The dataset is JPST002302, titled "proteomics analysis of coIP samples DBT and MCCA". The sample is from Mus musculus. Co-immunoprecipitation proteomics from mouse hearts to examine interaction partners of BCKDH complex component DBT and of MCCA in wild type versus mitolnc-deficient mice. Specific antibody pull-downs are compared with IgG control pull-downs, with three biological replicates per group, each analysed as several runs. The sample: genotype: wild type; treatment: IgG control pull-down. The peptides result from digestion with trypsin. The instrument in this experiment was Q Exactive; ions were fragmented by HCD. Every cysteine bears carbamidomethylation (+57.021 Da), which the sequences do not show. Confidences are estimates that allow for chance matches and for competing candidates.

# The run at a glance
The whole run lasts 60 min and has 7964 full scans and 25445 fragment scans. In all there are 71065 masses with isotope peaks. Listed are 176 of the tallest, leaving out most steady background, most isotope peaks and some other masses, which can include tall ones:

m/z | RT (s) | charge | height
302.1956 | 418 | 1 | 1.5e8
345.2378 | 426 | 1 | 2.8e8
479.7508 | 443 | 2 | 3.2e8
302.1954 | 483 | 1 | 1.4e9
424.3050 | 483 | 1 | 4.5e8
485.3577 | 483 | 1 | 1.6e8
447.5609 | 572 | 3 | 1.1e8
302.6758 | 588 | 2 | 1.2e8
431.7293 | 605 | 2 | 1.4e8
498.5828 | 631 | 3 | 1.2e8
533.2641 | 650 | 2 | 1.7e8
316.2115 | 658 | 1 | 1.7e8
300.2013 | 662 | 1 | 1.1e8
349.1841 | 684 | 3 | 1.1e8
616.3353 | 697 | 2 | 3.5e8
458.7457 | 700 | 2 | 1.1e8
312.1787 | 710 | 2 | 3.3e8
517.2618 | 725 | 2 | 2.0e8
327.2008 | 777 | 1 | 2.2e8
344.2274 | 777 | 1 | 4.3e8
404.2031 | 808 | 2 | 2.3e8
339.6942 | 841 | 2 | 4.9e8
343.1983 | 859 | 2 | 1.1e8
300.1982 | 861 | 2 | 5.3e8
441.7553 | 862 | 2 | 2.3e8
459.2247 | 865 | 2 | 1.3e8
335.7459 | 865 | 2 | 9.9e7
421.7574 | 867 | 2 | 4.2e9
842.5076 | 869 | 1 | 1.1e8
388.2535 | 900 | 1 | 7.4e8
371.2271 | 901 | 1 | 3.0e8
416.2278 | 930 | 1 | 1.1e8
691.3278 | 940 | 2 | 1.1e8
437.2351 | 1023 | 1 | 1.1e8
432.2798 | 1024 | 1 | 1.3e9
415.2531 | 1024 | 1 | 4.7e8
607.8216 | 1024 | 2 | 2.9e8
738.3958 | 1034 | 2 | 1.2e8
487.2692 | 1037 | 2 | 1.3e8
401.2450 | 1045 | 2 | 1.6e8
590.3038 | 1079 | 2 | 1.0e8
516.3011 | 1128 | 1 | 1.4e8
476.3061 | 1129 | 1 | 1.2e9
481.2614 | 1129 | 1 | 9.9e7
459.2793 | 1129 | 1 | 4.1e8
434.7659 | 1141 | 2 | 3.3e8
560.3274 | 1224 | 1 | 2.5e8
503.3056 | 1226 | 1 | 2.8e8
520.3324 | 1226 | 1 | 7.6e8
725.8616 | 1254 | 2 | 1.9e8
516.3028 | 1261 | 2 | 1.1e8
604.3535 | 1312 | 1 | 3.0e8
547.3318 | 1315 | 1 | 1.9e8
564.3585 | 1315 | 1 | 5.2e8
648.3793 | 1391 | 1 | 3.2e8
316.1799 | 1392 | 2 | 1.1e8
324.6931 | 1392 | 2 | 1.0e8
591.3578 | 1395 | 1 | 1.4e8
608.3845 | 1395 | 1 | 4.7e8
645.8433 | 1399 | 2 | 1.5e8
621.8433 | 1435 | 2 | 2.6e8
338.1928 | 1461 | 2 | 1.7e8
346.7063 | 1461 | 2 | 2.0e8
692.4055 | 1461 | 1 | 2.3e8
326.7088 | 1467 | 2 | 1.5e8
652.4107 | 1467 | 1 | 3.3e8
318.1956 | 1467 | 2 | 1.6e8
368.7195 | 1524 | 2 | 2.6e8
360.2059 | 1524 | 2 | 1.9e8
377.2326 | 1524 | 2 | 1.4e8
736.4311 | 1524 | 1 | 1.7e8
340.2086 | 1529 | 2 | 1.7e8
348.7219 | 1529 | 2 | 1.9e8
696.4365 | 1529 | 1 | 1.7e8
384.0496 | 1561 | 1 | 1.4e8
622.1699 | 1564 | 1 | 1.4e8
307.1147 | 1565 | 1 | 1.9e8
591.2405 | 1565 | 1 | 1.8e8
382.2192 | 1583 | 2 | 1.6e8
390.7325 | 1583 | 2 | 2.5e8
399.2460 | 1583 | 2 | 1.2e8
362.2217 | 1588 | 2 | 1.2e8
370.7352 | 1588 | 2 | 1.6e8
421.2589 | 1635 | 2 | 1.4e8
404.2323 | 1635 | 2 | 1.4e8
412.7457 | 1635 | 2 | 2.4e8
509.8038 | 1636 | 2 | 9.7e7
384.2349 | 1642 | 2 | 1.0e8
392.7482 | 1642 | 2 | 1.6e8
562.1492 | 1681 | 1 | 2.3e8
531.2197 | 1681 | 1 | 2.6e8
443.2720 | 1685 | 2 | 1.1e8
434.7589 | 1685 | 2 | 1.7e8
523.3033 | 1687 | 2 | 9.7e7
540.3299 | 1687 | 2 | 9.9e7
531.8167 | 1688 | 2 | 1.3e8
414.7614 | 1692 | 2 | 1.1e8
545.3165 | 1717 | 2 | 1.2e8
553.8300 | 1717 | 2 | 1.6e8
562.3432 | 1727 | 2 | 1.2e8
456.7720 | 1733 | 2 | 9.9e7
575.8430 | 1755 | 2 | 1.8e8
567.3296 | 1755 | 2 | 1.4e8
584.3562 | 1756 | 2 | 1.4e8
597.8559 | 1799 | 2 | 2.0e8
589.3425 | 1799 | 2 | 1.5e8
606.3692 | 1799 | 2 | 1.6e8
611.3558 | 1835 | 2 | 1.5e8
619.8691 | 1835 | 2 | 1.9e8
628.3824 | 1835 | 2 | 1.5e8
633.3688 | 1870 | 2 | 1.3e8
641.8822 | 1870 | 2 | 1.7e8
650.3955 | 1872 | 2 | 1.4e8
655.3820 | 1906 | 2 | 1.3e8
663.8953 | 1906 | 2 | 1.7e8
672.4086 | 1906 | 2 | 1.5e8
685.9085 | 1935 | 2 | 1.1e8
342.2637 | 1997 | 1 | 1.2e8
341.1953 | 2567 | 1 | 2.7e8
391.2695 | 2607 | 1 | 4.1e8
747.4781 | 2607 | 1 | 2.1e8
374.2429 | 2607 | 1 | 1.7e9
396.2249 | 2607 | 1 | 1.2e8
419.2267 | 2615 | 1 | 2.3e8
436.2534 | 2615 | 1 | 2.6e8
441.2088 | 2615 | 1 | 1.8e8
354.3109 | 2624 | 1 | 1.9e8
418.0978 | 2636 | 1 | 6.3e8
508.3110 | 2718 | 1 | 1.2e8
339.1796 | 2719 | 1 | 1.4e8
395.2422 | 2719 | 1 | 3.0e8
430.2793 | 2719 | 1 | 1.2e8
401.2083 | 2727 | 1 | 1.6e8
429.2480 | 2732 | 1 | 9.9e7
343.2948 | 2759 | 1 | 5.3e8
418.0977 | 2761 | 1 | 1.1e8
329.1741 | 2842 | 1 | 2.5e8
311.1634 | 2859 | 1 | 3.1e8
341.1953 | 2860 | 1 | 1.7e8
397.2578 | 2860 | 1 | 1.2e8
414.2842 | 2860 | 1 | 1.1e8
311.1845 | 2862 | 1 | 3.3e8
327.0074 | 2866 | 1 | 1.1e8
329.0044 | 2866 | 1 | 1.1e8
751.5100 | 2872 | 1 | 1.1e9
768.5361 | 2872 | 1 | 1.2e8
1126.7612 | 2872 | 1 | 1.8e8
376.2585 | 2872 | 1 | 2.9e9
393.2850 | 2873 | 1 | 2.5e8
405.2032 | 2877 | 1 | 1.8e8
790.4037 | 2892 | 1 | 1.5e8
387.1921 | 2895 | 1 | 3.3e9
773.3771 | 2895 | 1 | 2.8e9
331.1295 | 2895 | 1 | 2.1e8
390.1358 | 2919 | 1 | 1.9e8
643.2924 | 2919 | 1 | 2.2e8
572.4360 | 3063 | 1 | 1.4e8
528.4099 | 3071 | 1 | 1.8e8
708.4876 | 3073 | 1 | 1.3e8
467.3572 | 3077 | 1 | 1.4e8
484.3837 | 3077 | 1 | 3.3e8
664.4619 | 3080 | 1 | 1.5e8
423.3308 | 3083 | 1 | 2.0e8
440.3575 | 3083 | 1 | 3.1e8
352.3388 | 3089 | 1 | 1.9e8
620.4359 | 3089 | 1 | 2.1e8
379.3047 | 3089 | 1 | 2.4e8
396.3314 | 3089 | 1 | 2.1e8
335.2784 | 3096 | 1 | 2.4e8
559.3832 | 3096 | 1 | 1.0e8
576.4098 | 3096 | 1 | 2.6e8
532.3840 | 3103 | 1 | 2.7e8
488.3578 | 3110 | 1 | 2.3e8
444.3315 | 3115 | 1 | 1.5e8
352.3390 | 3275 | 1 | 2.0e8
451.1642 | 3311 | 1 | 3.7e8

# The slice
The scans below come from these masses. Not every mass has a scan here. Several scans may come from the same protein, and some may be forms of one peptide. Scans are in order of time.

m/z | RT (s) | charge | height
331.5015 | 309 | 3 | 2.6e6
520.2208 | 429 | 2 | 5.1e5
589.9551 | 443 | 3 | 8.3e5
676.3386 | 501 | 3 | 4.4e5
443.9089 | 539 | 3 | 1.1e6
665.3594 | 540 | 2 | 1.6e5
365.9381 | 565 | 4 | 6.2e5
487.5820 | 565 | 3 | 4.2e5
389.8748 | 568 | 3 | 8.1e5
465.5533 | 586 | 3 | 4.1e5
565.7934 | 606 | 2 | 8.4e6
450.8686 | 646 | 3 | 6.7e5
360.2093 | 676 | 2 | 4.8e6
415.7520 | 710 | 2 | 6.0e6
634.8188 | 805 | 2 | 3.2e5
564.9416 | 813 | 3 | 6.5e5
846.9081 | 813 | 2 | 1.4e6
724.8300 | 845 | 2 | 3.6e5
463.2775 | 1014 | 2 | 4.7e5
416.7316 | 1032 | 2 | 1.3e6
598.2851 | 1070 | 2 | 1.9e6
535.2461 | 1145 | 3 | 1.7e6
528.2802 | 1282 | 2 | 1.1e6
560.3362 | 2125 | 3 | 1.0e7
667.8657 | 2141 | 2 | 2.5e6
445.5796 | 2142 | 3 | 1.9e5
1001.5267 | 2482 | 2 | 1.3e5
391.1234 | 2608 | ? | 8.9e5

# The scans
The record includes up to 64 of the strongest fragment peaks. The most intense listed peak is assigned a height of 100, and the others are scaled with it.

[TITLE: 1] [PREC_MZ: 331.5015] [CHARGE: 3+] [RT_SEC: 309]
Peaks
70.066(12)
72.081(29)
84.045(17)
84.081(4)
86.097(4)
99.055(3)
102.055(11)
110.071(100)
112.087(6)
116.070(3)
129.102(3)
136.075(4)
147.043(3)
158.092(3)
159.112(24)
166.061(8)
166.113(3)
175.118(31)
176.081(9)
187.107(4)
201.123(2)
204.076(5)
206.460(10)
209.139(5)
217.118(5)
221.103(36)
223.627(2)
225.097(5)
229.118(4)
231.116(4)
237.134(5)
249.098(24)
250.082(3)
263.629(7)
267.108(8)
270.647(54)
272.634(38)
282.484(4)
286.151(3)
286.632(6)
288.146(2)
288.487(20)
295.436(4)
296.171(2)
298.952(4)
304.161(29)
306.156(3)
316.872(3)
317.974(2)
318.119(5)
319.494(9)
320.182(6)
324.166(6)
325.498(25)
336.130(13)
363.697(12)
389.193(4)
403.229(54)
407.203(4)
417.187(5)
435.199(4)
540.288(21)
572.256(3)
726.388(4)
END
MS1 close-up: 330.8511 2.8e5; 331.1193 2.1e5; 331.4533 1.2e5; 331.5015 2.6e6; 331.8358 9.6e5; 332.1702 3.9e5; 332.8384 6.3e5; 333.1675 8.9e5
Proposed peptide: EHSVHVER
How sure: firm, 99%
Fragment assignments: 110.07 -> imm H, 403.23 -> y3, 270.65 -> y4 2+, 175.12 -> y1, 72.08 -> imm V, 304.16 -> y2, 325.50 -> prec-H2O 3+, 159.11 -> int(SV-CO), 249.10 -> b2-H2O, 540.29 -> y4, 288.49 -> y7 3+, 84.05 -> imm E-H2O, 336.13 -> b3-H2O, 363.70 -> y6 2+, 102.06 -> a1, 267.11 -> b2, 324.17 -> int(HSV), 286.63 -> b5-H2O 2+, 112.09 -> imm R-NH3, 320.18 -> y5 2+, 225.10 -> int(HS), 209.14 -> int(VH-CO), 237.13 -> int(VH), 435.20 -> b4-H2O, 726.39 -> y6, 229.12 -> int(VE), 187.11 -> int(SV), 306.16 -> int(HSV-H2O), 286.15 -> y2-H2O, 572.26 -> b5-H2O, 158.09 -> y1-NH3, 201.12 -> int(VE-CO)

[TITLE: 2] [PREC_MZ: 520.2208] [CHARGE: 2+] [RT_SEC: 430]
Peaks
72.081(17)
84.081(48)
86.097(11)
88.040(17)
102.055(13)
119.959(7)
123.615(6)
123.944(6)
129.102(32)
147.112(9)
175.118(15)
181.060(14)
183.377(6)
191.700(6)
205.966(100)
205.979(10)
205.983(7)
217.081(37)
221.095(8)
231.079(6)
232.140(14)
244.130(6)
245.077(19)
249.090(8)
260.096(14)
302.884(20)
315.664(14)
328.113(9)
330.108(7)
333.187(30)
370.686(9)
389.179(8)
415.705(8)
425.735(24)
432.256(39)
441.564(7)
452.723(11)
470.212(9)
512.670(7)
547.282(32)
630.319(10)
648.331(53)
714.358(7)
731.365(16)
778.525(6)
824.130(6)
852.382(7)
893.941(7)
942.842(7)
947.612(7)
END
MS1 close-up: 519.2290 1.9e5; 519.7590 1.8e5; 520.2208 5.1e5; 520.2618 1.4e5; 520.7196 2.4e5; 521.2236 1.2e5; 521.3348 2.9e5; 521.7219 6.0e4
Proposed peptide: DEM(+15.99)TDVTGR
How sure: firm, 99%
Fragment assignments: 648.33 -> y6, 432.26 -> y4, 217.08 -> a2, 547.28 -> y5, 333.19 -> y3, 245.08 -> b2, 88.04 -> a1, 72.08 -> imm V, 731.37 -> y7-CH4SO, 175.12 -> y1, 232.14 -> y2, 315.66 -> y6-H2O 2+, 102.06 -> imm E, 630.32 -> y6-H2O, 328.11 -> b3-CH4SO, 389.18 -> y7-H2O 2+

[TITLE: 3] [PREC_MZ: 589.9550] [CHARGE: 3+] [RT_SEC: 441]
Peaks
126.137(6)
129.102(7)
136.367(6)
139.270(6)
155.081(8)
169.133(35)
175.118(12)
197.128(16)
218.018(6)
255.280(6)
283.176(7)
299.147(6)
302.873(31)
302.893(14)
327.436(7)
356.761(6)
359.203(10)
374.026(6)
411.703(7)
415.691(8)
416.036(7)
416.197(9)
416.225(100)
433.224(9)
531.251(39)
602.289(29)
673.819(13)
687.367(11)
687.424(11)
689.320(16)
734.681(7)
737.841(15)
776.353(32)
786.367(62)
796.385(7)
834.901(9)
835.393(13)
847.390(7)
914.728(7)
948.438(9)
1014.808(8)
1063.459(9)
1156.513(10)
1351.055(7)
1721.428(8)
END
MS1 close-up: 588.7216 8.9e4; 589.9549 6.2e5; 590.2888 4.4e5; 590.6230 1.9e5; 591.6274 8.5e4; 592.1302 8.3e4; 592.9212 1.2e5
Proposed peptide: VPPEGPKDTASSAN(+0.98)GPSR
How sure: firm, 99%
Fragment assignments: 416.23 -> y4, 786.37 -> y16 2+, 531.25 -> y5, 169.13 -> a2, 776.35 -> y8, 602.29 -> y6, 689.32 -> y7, 197.13 -> b2, 737.84 -> y15 2+, 175.12 -> y1, 359.20 -> y3, 948.44 -> y10, 834.90 -> y17 2+, 1063.46 -> y11, 155.08 -> int(GP), 283.18 -> int(GPK), 847.39 -> y9

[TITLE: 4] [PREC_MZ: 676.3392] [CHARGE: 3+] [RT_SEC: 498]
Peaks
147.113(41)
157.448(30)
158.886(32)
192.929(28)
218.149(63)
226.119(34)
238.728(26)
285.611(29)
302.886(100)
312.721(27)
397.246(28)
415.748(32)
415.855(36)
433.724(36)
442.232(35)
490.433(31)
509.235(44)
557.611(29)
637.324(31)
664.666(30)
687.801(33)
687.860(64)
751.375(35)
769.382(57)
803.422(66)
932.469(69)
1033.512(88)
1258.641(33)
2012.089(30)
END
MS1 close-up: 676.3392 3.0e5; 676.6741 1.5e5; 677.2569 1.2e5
Proposed peptide: KGPENKDPQTESQQLEAK
How sure: good, 90%
Fragment assignments: 1033.51 -> y9, 932.47 -> y8, 803.42 -> y7, 218.15 -> y2, 769.38 -> b7, 509.24 -> b5-NH3, 147.11 -> y1, 433.72 -> b8 2+, 751.38 -> y13 2+, 442.23 -> int(QLEA), 226.12 -> int(PQ), 1258.64 -> y11, 637.32 -> b6-NH3

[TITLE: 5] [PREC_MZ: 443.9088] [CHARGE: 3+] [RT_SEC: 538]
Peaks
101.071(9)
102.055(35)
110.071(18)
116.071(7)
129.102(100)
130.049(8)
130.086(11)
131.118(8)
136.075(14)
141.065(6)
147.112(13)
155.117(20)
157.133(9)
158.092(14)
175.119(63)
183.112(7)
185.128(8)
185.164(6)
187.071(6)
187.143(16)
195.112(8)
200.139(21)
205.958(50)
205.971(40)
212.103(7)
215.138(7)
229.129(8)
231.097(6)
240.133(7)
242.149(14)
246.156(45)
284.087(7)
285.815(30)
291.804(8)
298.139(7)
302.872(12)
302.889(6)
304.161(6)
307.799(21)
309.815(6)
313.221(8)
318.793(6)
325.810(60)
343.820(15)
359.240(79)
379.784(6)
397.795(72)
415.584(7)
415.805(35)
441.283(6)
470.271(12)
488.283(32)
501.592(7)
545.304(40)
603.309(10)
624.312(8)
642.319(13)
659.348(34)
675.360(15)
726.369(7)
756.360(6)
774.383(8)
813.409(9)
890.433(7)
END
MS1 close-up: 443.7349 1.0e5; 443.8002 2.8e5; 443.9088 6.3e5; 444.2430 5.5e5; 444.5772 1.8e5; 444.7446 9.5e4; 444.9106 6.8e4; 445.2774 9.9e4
Proposed peptide: AKLQTENGELAR
How sure: firm, 99%
Fragment assignments: 359.24 -> y3, 175.12 -> y1, 246.16 -> y2, 545.30 -> y5, 102.06 -> imm E, 659.35 -> y6, 488.28 -> y4, 200.14 -> b2, 158.09 -> y1-NH3, 642.32 -> y6-NH3, 470.27 -> y4-H2O, 101.07 -> imm Q, 313.22 -> b3, 229.13 -> y2-NH3, 183.11 -> b2-NH3, 441.28 -> b4

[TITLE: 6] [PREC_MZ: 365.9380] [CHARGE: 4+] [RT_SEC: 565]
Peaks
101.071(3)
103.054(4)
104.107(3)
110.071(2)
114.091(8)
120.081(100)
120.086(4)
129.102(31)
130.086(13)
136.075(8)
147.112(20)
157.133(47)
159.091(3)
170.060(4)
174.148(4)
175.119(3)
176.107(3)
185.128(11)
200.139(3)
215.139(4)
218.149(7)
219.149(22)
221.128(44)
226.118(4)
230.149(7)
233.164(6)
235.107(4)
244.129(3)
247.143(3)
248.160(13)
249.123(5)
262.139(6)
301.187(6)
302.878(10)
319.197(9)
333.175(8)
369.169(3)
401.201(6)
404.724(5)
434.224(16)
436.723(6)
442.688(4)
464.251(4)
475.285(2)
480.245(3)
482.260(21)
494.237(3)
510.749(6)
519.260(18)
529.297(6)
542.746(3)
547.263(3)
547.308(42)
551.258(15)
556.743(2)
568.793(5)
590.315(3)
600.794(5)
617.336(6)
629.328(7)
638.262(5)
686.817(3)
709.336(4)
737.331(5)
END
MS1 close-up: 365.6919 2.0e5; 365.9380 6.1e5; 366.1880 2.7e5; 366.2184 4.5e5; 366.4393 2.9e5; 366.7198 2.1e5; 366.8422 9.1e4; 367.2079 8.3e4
Proposed peptide: IFVNDDRHVM(+15.99)AK
How sure: firm, 99%
Fragment assignments: 120.08 -> imm F, 129.10 -> y1-H2O, 147.11 -> y1, 519.26 -> y9-CH4SO 2+, 551.26 -> y9 2+, 130.09 -> y1-NH3, 218.15 -> y2, 436.72 -> y7 2+, 233.16 -> a2, 301.19 -> y3-CH4SO, 600.79 -> y10 2+, 568.79 -> y10-CH4SO 2+, 404.72 -> y7-CH4SO 2+, 464.25 -> y4, 494.24 -> y8 2+, 200.14 -> y2-H2O, 542.75 -> y9-NH3 2+, 110.07 -> imm H

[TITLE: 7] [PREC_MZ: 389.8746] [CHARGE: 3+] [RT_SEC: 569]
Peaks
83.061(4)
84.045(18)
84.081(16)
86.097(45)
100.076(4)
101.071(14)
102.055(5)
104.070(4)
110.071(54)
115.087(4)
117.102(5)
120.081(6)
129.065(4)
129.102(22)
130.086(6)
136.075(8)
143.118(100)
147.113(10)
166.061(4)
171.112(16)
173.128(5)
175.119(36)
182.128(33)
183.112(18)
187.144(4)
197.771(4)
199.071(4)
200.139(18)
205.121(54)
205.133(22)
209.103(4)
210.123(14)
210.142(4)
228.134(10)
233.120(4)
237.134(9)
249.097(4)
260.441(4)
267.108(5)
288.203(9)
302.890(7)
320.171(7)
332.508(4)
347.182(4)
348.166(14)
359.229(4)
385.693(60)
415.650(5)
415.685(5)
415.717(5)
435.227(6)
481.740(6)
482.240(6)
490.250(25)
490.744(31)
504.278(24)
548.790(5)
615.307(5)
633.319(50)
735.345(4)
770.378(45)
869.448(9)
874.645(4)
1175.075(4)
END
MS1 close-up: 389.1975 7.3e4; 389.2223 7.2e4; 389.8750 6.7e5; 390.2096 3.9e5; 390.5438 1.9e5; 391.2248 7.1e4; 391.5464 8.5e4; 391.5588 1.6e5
Proposed peptide: AVQVHQ(+0.98)DTLR
How sure: firm, 99%
Fragment assignments: 143.12 -> a2, 385.69 -> y6 2+, 110.07 -> imm H, 633.32 -> y5, 770.38 -> y6, 86.10 -> imm L/I, 175.12 -> y1, 490.74 -> y8-NH3 2+, 490.25 -> y8-H2O 2+, 504.28 -> y4, 200.14 -> int(VQ-CO), 84.05 -> imm Q-NH3, 171.11 -> b2, 101.07 -> imm Q, 228.13 -> int(VQ), 237.13 -> int(VH), 288.20 -> y2, 869.45 -> y7, 435.23 -> y7 2+, 267.11 -> int(HQ(+0.98)), 615.31 -> y5-H2O, 548.79 -> y9 2+

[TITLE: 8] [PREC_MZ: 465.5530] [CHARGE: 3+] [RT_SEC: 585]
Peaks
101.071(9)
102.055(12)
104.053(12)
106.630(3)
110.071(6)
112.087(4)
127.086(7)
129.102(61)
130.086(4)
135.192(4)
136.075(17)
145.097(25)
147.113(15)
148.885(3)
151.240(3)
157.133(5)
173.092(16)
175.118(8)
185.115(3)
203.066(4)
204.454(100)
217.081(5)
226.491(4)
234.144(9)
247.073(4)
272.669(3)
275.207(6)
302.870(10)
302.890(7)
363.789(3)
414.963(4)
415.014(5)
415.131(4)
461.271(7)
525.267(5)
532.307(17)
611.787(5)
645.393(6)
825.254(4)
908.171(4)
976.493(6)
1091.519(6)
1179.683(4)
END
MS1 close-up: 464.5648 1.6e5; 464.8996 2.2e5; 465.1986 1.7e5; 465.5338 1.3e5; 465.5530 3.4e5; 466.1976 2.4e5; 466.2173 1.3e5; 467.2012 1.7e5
Proposed peptide: TAMDN(+0.98)SEIAGEKK
How sure: good, 95%
Fragment assignments: 129.10 -> y1-H2O, 145.10 -> a2, 532.31 -> y5, 173.09 -> b2, 147.11 -> y1, 102.06 -> imm E, 104.05 -> imm M, 461.27 -> y4, 645.39 -> y6, 976.49 -> y9, 275.21 -> y2, 1091.52 -> y10, 611.79 -> y11 2+, 130.09 -> y1-NH3

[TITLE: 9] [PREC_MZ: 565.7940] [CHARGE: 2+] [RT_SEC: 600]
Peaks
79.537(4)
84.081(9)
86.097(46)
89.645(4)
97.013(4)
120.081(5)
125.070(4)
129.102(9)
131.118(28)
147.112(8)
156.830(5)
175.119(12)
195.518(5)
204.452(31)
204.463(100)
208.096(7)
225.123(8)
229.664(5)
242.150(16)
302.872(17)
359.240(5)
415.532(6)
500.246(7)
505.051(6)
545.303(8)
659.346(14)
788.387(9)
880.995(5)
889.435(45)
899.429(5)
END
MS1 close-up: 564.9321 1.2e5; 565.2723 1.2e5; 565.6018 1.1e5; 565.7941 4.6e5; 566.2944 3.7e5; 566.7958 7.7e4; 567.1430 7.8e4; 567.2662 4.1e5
Against scan 5, this peptide measures about 199.13 Da lighter. Shared peaks include that scan's y1, y3, y5 and y6. Shifted by that mass: that scan's b4 to 242.15 (b2 here).
Proposed peptide: LQTENGELAR
How sure: firm, 99%
Fragment assignments: 86.10 -> imm L/I, 889.44 -> y8, 242.15 -> b2, 659.35 -> y6, 175.12 -> y1, 788.39 -> y7, 225.12 -> b2-NH3, 545.30 -> y5, 500.25 -> y9-H2O 2+, 359.24 -> y3

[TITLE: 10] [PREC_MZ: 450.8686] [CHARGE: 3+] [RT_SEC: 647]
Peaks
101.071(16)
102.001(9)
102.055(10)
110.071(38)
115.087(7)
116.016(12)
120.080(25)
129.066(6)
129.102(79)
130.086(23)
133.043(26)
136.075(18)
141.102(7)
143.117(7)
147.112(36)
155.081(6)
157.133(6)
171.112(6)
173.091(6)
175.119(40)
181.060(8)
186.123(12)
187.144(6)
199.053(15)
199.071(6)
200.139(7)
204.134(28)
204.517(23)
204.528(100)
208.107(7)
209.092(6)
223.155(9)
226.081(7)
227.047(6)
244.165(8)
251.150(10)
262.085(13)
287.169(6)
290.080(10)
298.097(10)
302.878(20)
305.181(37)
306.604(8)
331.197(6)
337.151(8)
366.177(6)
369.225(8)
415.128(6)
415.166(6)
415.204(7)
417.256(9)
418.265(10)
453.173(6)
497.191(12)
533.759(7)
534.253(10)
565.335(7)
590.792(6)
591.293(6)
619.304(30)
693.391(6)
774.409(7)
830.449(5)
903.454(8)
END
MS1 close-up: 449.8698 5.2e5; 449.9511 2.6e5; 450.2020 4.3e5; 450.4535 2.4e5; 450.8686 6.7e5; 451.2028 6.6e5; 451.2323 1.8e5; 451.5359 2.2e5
Proposed peptide: CEACHQFITGK
How sure: firm, 99%
Fragment assignments: 129.10 -> y1-H2O, 110.07 -> imm H, 305.18 -> y3, 147.11 -> y1, 204.13 -> y2, 133.04 -> a1, 120.08 -> imm F, 130.09 -> y1-NH3, 101.07 -> imm Q, 262.09 -> a2, 497.19 -> int(ACHQ), 186.12 -> y2-H2O, 290.08 -> b2, 418.27 -> y4, 102.06 -> imm E, 565.34 -> y5, 693.39 -> y6, 287.17 -> y3-H2O, 830.45 -> y7

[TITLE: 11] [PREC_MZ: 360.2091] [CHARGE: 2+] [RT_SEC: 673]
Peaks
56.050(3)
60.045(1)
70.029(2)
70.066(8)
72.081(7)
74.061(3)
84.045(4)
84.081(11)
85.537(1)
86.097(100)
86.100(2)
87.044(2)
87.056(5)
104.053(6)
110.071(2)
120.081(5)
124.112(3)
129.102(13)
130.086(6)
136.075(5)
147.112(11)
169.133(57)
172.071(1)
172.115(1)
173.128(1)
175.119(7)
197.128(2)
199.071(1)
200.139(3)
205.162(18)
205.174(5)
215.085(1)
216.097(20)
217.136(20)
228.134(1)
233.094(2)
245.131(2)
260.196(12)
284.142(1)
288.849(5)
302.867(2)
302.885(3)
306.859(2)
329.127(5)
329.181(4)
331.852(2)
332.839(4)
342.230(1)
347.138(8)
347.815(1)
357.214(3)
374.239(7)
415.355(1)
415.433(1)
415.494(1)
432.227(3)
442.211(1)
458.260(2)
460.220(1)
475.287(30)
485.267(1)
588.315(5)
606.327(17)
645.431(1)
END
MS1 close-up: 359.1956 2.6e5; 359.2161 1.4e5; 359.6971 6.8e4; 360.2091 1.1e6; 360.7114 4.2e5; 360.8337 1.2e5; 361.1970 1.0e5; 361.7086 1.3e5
Proposed peptide: IMASGIK
How sure: fair, 65%
Runners-up: IGMASLK (speculative, 15%)
More than one sequence is compatible with the scan.
Fragment assignments, assuming the first: 86.10 -> imm L/I, 475.29 -> y5, 217.14 -> a2, 216.10 -> int(ASG), 606.33 -> y6, 129.10 -> y1-H2O, 260.20 -> y2, 84.08 -> imm K-NH3, 147.11 -> y1, 347.14 -> int(MASG), 130.09 -> y1-NH3, 104.05 -> imm M, 588.32 -> y6-H2O, 329.18 -> int(ASGI), 432.23 -> a5, 458.26 -> y5-NH3, 245.13 -> b2, 460.22 -> b5, 442.21 -> b5-H2O, 60.05 -> imm S

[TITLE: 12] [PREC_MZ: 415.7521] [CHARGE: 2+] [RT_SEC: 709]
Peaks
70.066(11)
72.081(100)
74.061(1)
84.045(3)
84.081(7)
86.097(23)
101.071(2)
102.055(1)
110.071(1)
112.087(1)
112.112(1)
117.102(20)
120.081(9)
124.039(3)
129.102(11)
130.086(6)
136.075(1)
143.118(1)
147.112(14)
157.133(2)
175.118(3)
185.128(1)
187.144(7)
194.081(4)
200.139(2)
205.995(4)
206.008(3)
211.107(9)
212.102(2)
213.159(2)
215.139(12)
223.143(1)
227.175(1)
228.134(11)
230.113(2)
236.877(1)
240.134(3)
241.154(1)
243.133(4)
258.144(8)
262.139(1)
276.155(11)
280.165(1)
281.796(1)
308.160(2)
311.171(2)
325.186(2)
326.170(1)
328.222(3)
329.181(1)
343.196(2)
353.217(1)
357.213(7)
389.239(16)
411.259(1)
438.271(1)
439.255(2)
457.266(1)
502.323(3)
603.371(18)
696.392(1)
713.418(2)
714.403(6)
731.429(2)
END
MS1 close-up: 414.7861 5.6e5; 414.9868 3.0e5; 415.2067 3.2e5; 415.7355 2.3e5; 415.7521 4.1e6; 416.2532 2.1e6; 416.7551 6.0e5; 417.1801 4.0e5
Proposed peptide: VQTILEK
How sure: firm, 99%
Fragment assignments: 72.08 -> imm V, 86.10 -> imm L/I, 603.37 -> y5, 389.24 -> y3, 147.11 -> y1, 215.14 -> int(TI), 129.10 -> y1-H2O, 276.16 -> y2, 228.13 -> b2, 211.11 -> b2-NH3, 258.14 -> y2-H2O, 84.08 -> imm K-NH3, 187.14 -> int(TI-CO), 357.21 -> y6-H2O 2+, 130.09 -> y1-NH3, 714.40 -> y6-NH3, 243.13 -> int(LE), 502.32 -> y4, 328.22 -> int(TIL), 84.05 -> imm E-H2O, 325.19 -> int(QTI-H2O), 731.43 -> y6, 343.20 -> int(QTI), 101.07 -> imm Q, 713.42 -> y6-H2O, 230.11 -> int(QT), 200.14 -> a2, 212.10 -> int(QT-H2O), 311.17 -> b3-H2O, 329.18 -> b3, 227.18 -> int(IL), 102.06 -> imm E, 457.27 -> int(TILE), 74.06 -> imm T

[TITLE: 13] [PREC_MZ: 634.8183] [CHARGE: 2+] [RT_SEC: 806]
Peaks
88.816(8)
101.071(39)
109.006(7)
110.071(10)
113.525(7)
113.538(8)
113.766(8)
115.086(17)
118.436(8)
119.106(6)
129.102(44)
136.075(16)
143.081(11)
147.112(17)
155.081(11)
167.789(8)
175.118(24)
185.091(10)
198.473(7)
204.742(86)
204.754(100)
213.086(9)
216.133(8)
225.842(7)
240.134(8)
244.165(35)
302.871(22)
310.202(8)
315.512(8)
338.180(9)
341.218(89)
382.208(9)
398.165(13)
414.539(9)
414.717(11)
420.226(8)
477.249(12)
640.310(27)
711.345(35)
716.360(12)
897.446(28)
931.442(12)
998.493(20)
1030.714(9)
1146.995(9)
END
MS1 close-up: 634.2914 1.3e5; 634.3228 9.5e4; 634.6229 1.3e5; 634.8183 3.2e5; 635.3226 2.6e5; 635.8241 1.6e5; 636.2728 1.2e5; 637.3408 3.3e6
Proposed peptide: AAQTSVAYGCIK
How sure: firm, 99%
Fragment assignments: 129.10 -> y1-H2O, 101.07 -> imm Q, 711.35 -> y6, 897.45 -> y8, 640.31 -> y5, 998.49 -> y9, 147.11 -> y1, 115.09 -> a2, 136.08 -> imm Y, 477.25 -> y4, 143.08 -> b2, 420.23 -> y3

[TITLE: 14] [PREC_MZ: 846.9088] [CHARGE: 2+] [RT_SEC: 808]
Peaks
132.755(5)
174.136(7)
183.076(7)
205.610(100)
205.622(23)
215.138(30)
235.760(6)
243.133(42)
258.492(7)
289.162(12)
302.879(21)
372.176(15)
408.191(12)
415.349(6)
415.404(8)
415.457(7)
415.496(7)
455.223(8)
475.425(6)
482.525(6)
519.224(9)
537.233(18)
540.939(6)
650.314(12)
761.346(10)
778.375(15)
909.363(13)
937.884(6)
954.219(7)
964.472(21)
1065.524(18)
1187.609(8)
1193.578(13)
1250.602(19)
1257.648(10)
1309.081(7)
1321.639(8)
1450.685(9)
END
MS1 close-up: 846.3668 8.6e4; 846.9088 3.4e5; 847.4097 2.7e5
Proposed peptide: LEEAGGATSVQIEM(+15.99)NK
How sure: firm, 99%
Fragment assignments: 243.13 -> b2, 215.14 -> a2, 964.47 -> y8, 1250.60 -> y12, 537.23 -> y4, 1065.52 -> y9, 778.38 -> y6, 372.18 -> b3, 1193.58 -> y11, 650.31 -> y5, 408.19 -> y3, 761.35 -> y6-NH3, 1257.65 -> y13-CH4SO, 519.22 -> y4-H2O, 1450.69 -> y14, 1321.64 -> y13

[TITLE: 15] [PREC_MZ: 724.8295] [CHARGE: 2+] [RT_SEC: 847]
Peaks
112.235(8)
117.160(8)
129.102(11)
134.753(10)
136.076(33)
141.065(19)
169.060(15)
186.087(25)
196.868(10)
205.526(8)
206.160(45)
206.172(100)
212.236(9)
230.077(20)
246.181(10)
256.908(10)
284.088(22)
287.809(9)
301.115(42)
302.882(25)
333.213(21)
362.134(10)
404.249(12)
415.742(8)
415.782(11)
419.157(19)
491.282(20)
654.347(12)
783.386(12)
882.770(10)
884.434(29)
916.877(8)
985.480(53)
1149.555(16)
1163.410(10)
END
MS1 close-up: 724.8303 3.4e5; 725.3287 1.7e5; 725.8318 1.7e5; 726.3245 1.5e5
Proposed peptide: ANDYTTEYSASVK
How sure: firm, 99%
Fragment assignments: 985.48 -> y9, 301.12 -> b3, 136.08 -> imm Y, 884.43 -> y8, 186.09 -> b2, 284.09 -> b3-NH3, 333.21 -> y3, 230.08 -> int(ND), 491.28 -> y5, 169.06 -> b2-NH3, 783.39 -> y7, 654.35 -> y6, 404.25 -> y4, 129.10 -> y1-H2O, 246.18 -> y2

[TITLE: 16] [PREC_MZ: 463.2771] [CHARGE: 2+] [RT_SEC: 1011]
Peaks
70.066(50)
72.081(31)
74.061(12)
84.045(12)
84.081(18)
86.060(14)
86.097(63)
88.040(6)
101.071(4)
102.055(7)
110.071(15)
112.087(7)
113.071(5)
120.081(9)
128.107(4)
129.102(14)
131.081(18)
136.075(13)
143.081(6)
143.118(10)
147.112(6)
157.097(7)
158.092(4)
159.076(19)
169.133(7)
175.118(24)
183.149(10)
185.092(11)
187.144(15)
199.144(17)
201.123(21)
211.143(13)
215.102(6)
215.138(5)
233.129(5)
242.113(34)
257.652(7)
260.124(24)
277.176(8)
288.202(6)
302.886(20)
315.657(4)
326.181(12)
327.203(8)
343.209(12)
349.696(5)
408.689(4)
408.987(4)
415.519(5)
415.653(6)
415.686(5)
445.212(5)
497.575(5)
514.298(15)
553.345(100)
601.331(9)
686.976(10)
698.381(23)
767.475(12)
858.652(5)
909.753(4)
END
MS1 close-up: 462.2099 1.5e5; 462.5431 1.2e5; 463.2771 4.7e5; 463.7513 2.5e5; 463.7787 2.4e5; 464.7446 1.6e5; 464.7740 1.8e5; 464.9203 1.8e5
Proposed peptide: SATLPLPAR
How sure: firm, 98%
Fragment assignments: 553.35 -> y5, 86.10 -> imm L/I, 70.07 -> imm P, 242.11 -> b3-H2O, 260.12 -> b3, 175.12 -> y1, 159.08 -> b2, 131.08 -> a2, 187.14 -> int(TL-CO), 211.14 -> int(LP), 326.18 -> y3-NH3, 74.06 -> imm T, 343.21 -> y3, 767.48 -> y7, 183.15 -> int(LP-CO), 277.18 -> y5 2+, 112.09 -> imm R-NH3, 215.14 -> int(TL), 158.09 -> y1-NH3

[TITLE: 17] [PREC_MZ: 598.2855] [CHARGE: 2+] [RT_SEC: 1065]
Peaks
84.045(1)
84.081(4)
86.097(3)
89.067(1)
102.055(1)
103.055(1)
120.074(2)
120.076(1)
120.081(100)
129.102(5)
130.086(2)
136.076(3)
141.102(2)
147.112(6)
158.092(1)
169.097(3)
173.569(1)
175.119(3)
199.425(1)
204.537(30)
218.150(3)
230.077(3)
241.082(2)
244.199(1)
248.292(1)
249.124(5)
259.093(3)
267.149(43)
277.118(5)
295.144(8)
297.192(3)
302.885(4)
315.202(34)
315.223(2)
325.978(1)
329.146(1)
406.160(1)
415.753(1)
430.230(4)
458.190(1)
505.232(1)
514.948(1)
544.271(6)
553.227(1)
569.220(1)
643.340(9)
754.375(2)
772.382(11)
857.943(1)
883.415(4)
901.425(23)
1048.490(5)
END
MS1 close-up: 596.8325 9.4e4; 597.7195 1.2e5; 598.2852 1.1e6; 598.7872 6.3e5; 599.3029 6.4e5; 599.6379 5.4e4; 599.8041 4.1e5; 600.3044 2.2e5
Proposed peptide: FFEEVNDPAK
How sure: firm, 99%
Fragment assignments: 120.08 -> imm F, 267.15 -> a2, 315.20 -> y3, 901.43 -> y8, 772.38 -> y7, 643.34 -> y6, 295.14 -> b2, 147.11 -> y1, 544.27 -> y5, 277.12 -> int(FE), 129.10 -> y1-H2O, 1048.49 -> y9, 249.12 -> int(FE-CO), 84.08 -> imm K-NH3, 883.42 -> y8-H2O, 430.23 -> y4, 297.19 -> y3-H2O, 259.09 -> int(EE), 218.15 -> y2, 230.08 -> int(ND), 169.10 -> int(PA), 241.08 -> int(EE-H2O), 141.10 -> int(PA-CO), 130.09 -> y1-NH3, 754.38 -> y7-H2O, 406.16 -> int(FEE), 329.15 -> int(VND), 84.05 -> imm E-H2O, 553.23 -> b4, 458.19 -> int(EVND), 102.06 -> imm E, 505.23 -> int(FEEV)

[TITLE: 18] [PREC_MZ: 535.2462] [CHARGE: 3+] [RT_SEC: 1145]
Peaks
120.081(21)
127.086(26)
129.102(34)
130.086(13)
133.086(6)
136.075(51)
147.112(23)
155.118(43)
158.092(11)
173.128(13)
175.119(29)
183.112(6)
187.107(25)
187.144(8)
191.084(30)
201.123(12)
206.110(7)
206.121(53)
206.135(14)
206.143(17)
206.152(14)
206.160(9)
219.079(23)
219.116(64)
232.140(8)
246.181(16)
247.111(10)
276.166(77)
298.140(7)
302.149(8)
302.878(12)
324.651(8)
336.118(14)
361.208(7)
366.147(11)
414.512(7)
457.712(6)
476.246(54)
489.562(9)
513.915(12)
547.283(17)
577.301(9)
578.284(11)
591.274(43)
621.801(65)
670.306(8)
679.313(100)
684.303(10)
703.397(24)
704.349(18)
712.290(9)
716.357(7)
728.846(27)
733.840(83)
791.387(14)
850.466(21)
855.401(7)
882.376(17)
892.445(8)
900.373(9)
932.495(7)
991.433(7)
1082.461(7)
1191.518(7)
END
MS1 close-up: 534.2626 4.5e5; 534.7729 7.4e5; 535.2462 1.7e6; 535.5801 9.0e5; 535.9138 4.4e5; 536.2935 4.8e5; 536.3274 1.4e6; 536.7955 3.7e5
Proposed peptide: no peptide assigned

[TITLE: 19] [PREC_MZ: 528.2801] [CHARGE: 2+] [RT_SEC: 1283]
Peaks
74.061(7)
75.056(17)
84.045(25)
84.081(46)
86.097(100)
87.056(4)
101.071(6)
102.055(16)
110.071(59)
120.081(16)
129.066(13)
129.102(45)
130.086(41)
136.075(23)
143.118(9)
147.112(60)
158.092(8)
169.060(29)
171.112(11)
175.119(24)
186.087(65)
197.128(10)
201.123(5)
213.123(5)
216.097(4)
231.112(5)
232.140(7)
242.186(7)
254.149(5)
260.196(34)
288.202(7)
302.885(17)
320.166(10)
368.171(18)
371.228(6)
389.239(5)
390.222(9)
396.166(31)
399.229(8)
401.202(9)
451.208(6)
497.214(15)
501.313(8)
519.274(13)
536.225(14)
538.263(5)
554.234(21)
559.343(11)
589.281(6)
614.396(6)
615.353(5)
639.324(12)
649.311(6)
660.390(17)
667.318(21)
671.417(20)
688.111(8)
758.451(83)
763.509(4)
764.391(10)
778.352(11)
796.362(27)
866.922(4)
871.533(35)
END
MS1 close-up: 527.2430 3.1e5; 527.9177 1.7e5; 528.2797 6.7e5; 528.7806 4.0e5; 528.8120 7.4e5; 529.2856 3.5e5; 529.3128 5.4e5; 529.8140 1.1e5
Proposed peptide: (-17.03)-QFHTGIEIK
How sure: firm, 99%
Fragment assignments: 86.10 -> imm L/I, 147.11 -> y1, 110.07 -> imm H, 84.08 -> imm K-NH3, 129.10 -> y1-H2O, 130.09 -> y1-NH3, 260.20 -> y2, 396.17 -> b3, 796.36 -> b7, 84.05 -> a1, 554.23 -> b5, 667.32 -> b6, 368.17 -> a3, 660.39 -> y6, 102.06 -> imm E, 120.08 -> imm F, 497.21 -> b4, 536.23 -> b5-H2O, 519.27 -> prec-H2O 2+, 639.32 -> a6, 171.11 -> int(GI), 778.35 -> b7-H2O, 559.34 -> y5, 143.12 -> int(GI-CO), 390.22 -> y7-H2O 2+, 401.20 -> int(TGIE), 399.23 -> y7 2+, 74.06 -> imm T, 242.19 -> y2-H2O, 101.07 -> imm Q, 649.31 -> b6-H2O, 371.23 -> y3-H2O, 231.11 -> a2, 389.24 -> y3

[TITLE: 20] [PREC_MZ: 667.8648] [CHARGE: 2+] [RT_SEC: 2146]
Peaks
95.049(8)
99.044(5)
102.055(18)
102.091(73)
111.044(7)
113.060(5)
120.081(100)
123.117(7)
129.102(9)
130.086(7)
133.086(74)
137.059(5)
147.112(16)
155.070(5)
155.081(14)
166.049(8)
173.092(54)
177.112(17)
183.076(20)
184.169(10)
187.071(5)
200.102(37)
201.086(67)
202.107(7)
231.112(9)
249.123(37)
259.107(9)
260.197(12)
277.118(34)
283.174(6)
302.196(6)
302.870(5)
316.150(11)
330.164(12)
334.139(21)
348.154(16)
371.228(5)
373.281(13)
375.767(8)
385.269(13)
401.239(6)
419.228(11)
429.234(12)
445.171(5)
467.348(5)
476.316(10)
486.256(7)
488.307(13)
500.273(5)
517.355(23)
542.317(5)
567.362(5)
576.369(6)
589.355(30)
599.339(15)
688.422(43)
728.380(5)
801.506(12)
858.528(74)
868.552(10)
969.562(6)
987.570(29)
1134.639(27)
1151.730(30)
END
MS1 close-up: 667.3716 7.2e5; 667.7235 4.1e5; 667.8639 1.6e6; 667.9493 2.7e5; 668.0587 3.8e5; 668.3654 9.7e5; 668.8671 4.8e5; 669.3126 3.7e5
Proposed peptide: EAFWLGTLKNR
How sure: good, 90%
Fragment assignments: 120.08 -> imm F, 201.09 -> b2, 173.09 -> a2, 987.57 -> y8, 1134.64 -> y9, 183.08 -> b2-H2O, 102.06 -> a1, 348.15 -> b3, 969.56 -> y8-H2O

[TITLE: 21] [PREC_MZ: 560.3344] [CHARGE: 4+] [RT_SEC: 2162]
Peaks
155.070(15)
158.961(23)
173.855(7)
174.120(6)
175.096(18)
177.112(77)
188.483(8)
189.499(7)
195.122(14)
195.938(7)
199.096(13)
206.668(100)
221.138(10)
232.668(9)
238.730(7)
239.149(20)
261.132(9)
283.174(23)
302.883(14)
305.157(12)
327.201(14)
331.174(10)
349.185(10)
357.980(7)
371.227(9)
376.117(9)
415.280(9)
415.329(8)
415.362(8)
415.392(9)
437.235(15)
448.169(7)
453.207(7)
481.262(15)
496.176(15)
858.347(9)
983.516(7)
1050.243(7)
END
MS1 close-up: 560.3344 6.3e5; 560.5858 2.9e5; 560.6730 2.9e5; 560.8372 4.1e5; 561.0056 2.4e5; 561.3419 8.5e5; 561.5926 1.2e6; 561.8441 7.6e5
Proposed peptide: unassigned

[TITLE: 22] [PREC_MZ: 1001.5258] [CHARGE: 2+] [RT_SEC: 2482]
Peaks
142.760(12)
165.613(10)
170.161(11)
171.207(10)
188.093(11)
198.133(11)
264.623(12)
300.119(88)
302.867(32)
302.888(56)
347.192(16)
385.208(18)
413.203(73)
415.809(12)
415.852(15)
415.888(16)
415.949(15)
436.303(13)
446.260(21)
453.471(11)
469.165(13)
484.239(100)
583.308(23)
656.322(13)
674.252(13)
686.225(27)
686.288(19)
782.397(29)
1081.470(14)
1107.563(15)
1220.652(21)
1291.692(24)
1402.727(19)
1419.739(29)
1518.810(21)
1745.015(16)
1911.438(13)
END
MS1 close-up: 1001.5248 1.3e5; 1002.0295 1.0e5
Proposed peptide: (+26.02)-SGELAVQALDQFATVVEAK
How sure: good, 90%
Fragment assignments: 484.24 -> b5, 300.12 -> b3, 413.20 -> b4, 782.40 -> b8, 1419.74 -> y13, 1291.69 -> y12, 583.31 -> b6, 1518.81 -> y14, 446.26 -> y4, 1220.65 -> y11, 1402.73 -> y13-NH3, 385.21 -> a4, 347.19 -> y3, 1107.56 -> y10

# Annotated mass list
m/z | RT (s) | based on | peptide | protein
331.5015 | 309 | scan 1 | EHSVHVER | Lama2
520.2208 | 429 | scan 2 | DEM(+15.99)TDVTGR | Ago2
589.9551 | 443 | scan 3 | VPPEGPKDTASSAN(+0.98)GPSR | Bag3
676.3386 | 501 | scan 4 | KGPENKDPQTESQQLEAK | Bag3
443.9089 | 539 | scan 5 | AKLQTENGELAR | Myh6
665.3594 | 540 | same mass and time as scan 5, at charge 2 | AKLQTENGELAR | Myh6
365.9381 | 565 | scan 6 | IFVNDDRHVM(+15.99)AK | Ilf3
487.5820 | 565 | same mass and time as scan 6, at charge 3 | IFVNDDRHVM(+15.99)AK | Ilf3
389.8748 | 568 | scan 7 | AVQVHQ(+0.98)DTLR | Ago2 (or a close relative)
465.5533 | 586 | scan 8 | TAMDN(+0.98)SEIAGEKK | Immt
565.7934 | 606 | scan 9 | LQTENGELAR | Myh6
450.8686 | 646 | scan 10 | CEACHQFITGK | Ablim1
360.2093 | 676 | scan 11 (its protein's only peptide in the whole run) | IMASGIK (uncertain) | Prdm2, if the peptide is right (rests on one peptide)
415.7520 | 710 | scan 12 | VQTILEK | Bag3
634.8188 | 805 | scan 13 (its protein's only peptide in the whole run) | AAQTSVAYGCIK | Rars1 (rests on one peptide)
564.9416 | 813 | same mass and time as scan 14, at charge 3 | LEEAGGATSVQIEM(+15.99)NK | Myh6 (or a close relative)
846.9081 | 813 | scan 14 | LEEAGGATSVQIEM(+15.99)NK | Myh6 (or a close relative)
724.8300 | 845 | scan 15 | ANDYTTEYSASVK | Ighv7-1
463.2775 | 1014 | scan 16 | SATLPLPAR | Sorbs1
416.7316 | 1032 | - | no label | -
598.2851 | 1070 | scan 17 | FFEEVNDPAK | Acadvl
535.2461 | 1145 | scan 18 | no label | -
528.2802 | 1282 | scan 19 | (-17.03)-QFHTGIEIK | Ago2
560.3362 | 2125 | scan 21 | probably a PEG-type polymer or detergent, one of a series with steps of C2H4O | -
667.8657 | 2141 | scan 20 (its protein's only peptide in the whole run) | EAFWLGTLKNR | Fancd2 (rests on one peptide)
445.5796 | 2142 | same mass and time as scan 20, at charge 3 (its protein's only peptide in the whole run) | EAFWLGTLKNR | Fancd2 (rests on one peptide)
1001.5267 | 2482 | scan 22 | (+26.02)-SGELAVQALDQFATVVEAK | Acadvl
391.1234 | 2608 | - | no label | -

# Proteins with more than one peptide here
- Scans 2, 7 and 19: 3 peptides of Protein argonaute-2 (Ago2, Q8CJG0). These scans cover residues 404-412, 442-450 and 846-855 of its 860 residues. 1 of the peptides could also come from a close relative.
- Scans 3, 4 and 12: 3 peptides of BAG family molecular chaperone regulator 3 (Bag3, Q9JLV1). These scans cover residues 56-73, 492-498 and 540-557 of its 577 residues.
- Scans 5, 9 and 14: 3 peptides of Myosin-6 (Myh6, Q02566). These scans cover residues 1152-1167 and 1280-1291 of its 1938 residues. 1 of the peptides could also come from a close relative.
- Scans 17 and 22: 2 peptides of Very long-chain specific acyl-CoA dehydrogenase, mitochondrial (Acadvl, P50544). These scans cover residues 113-122 and 533-551 of its 656 residues.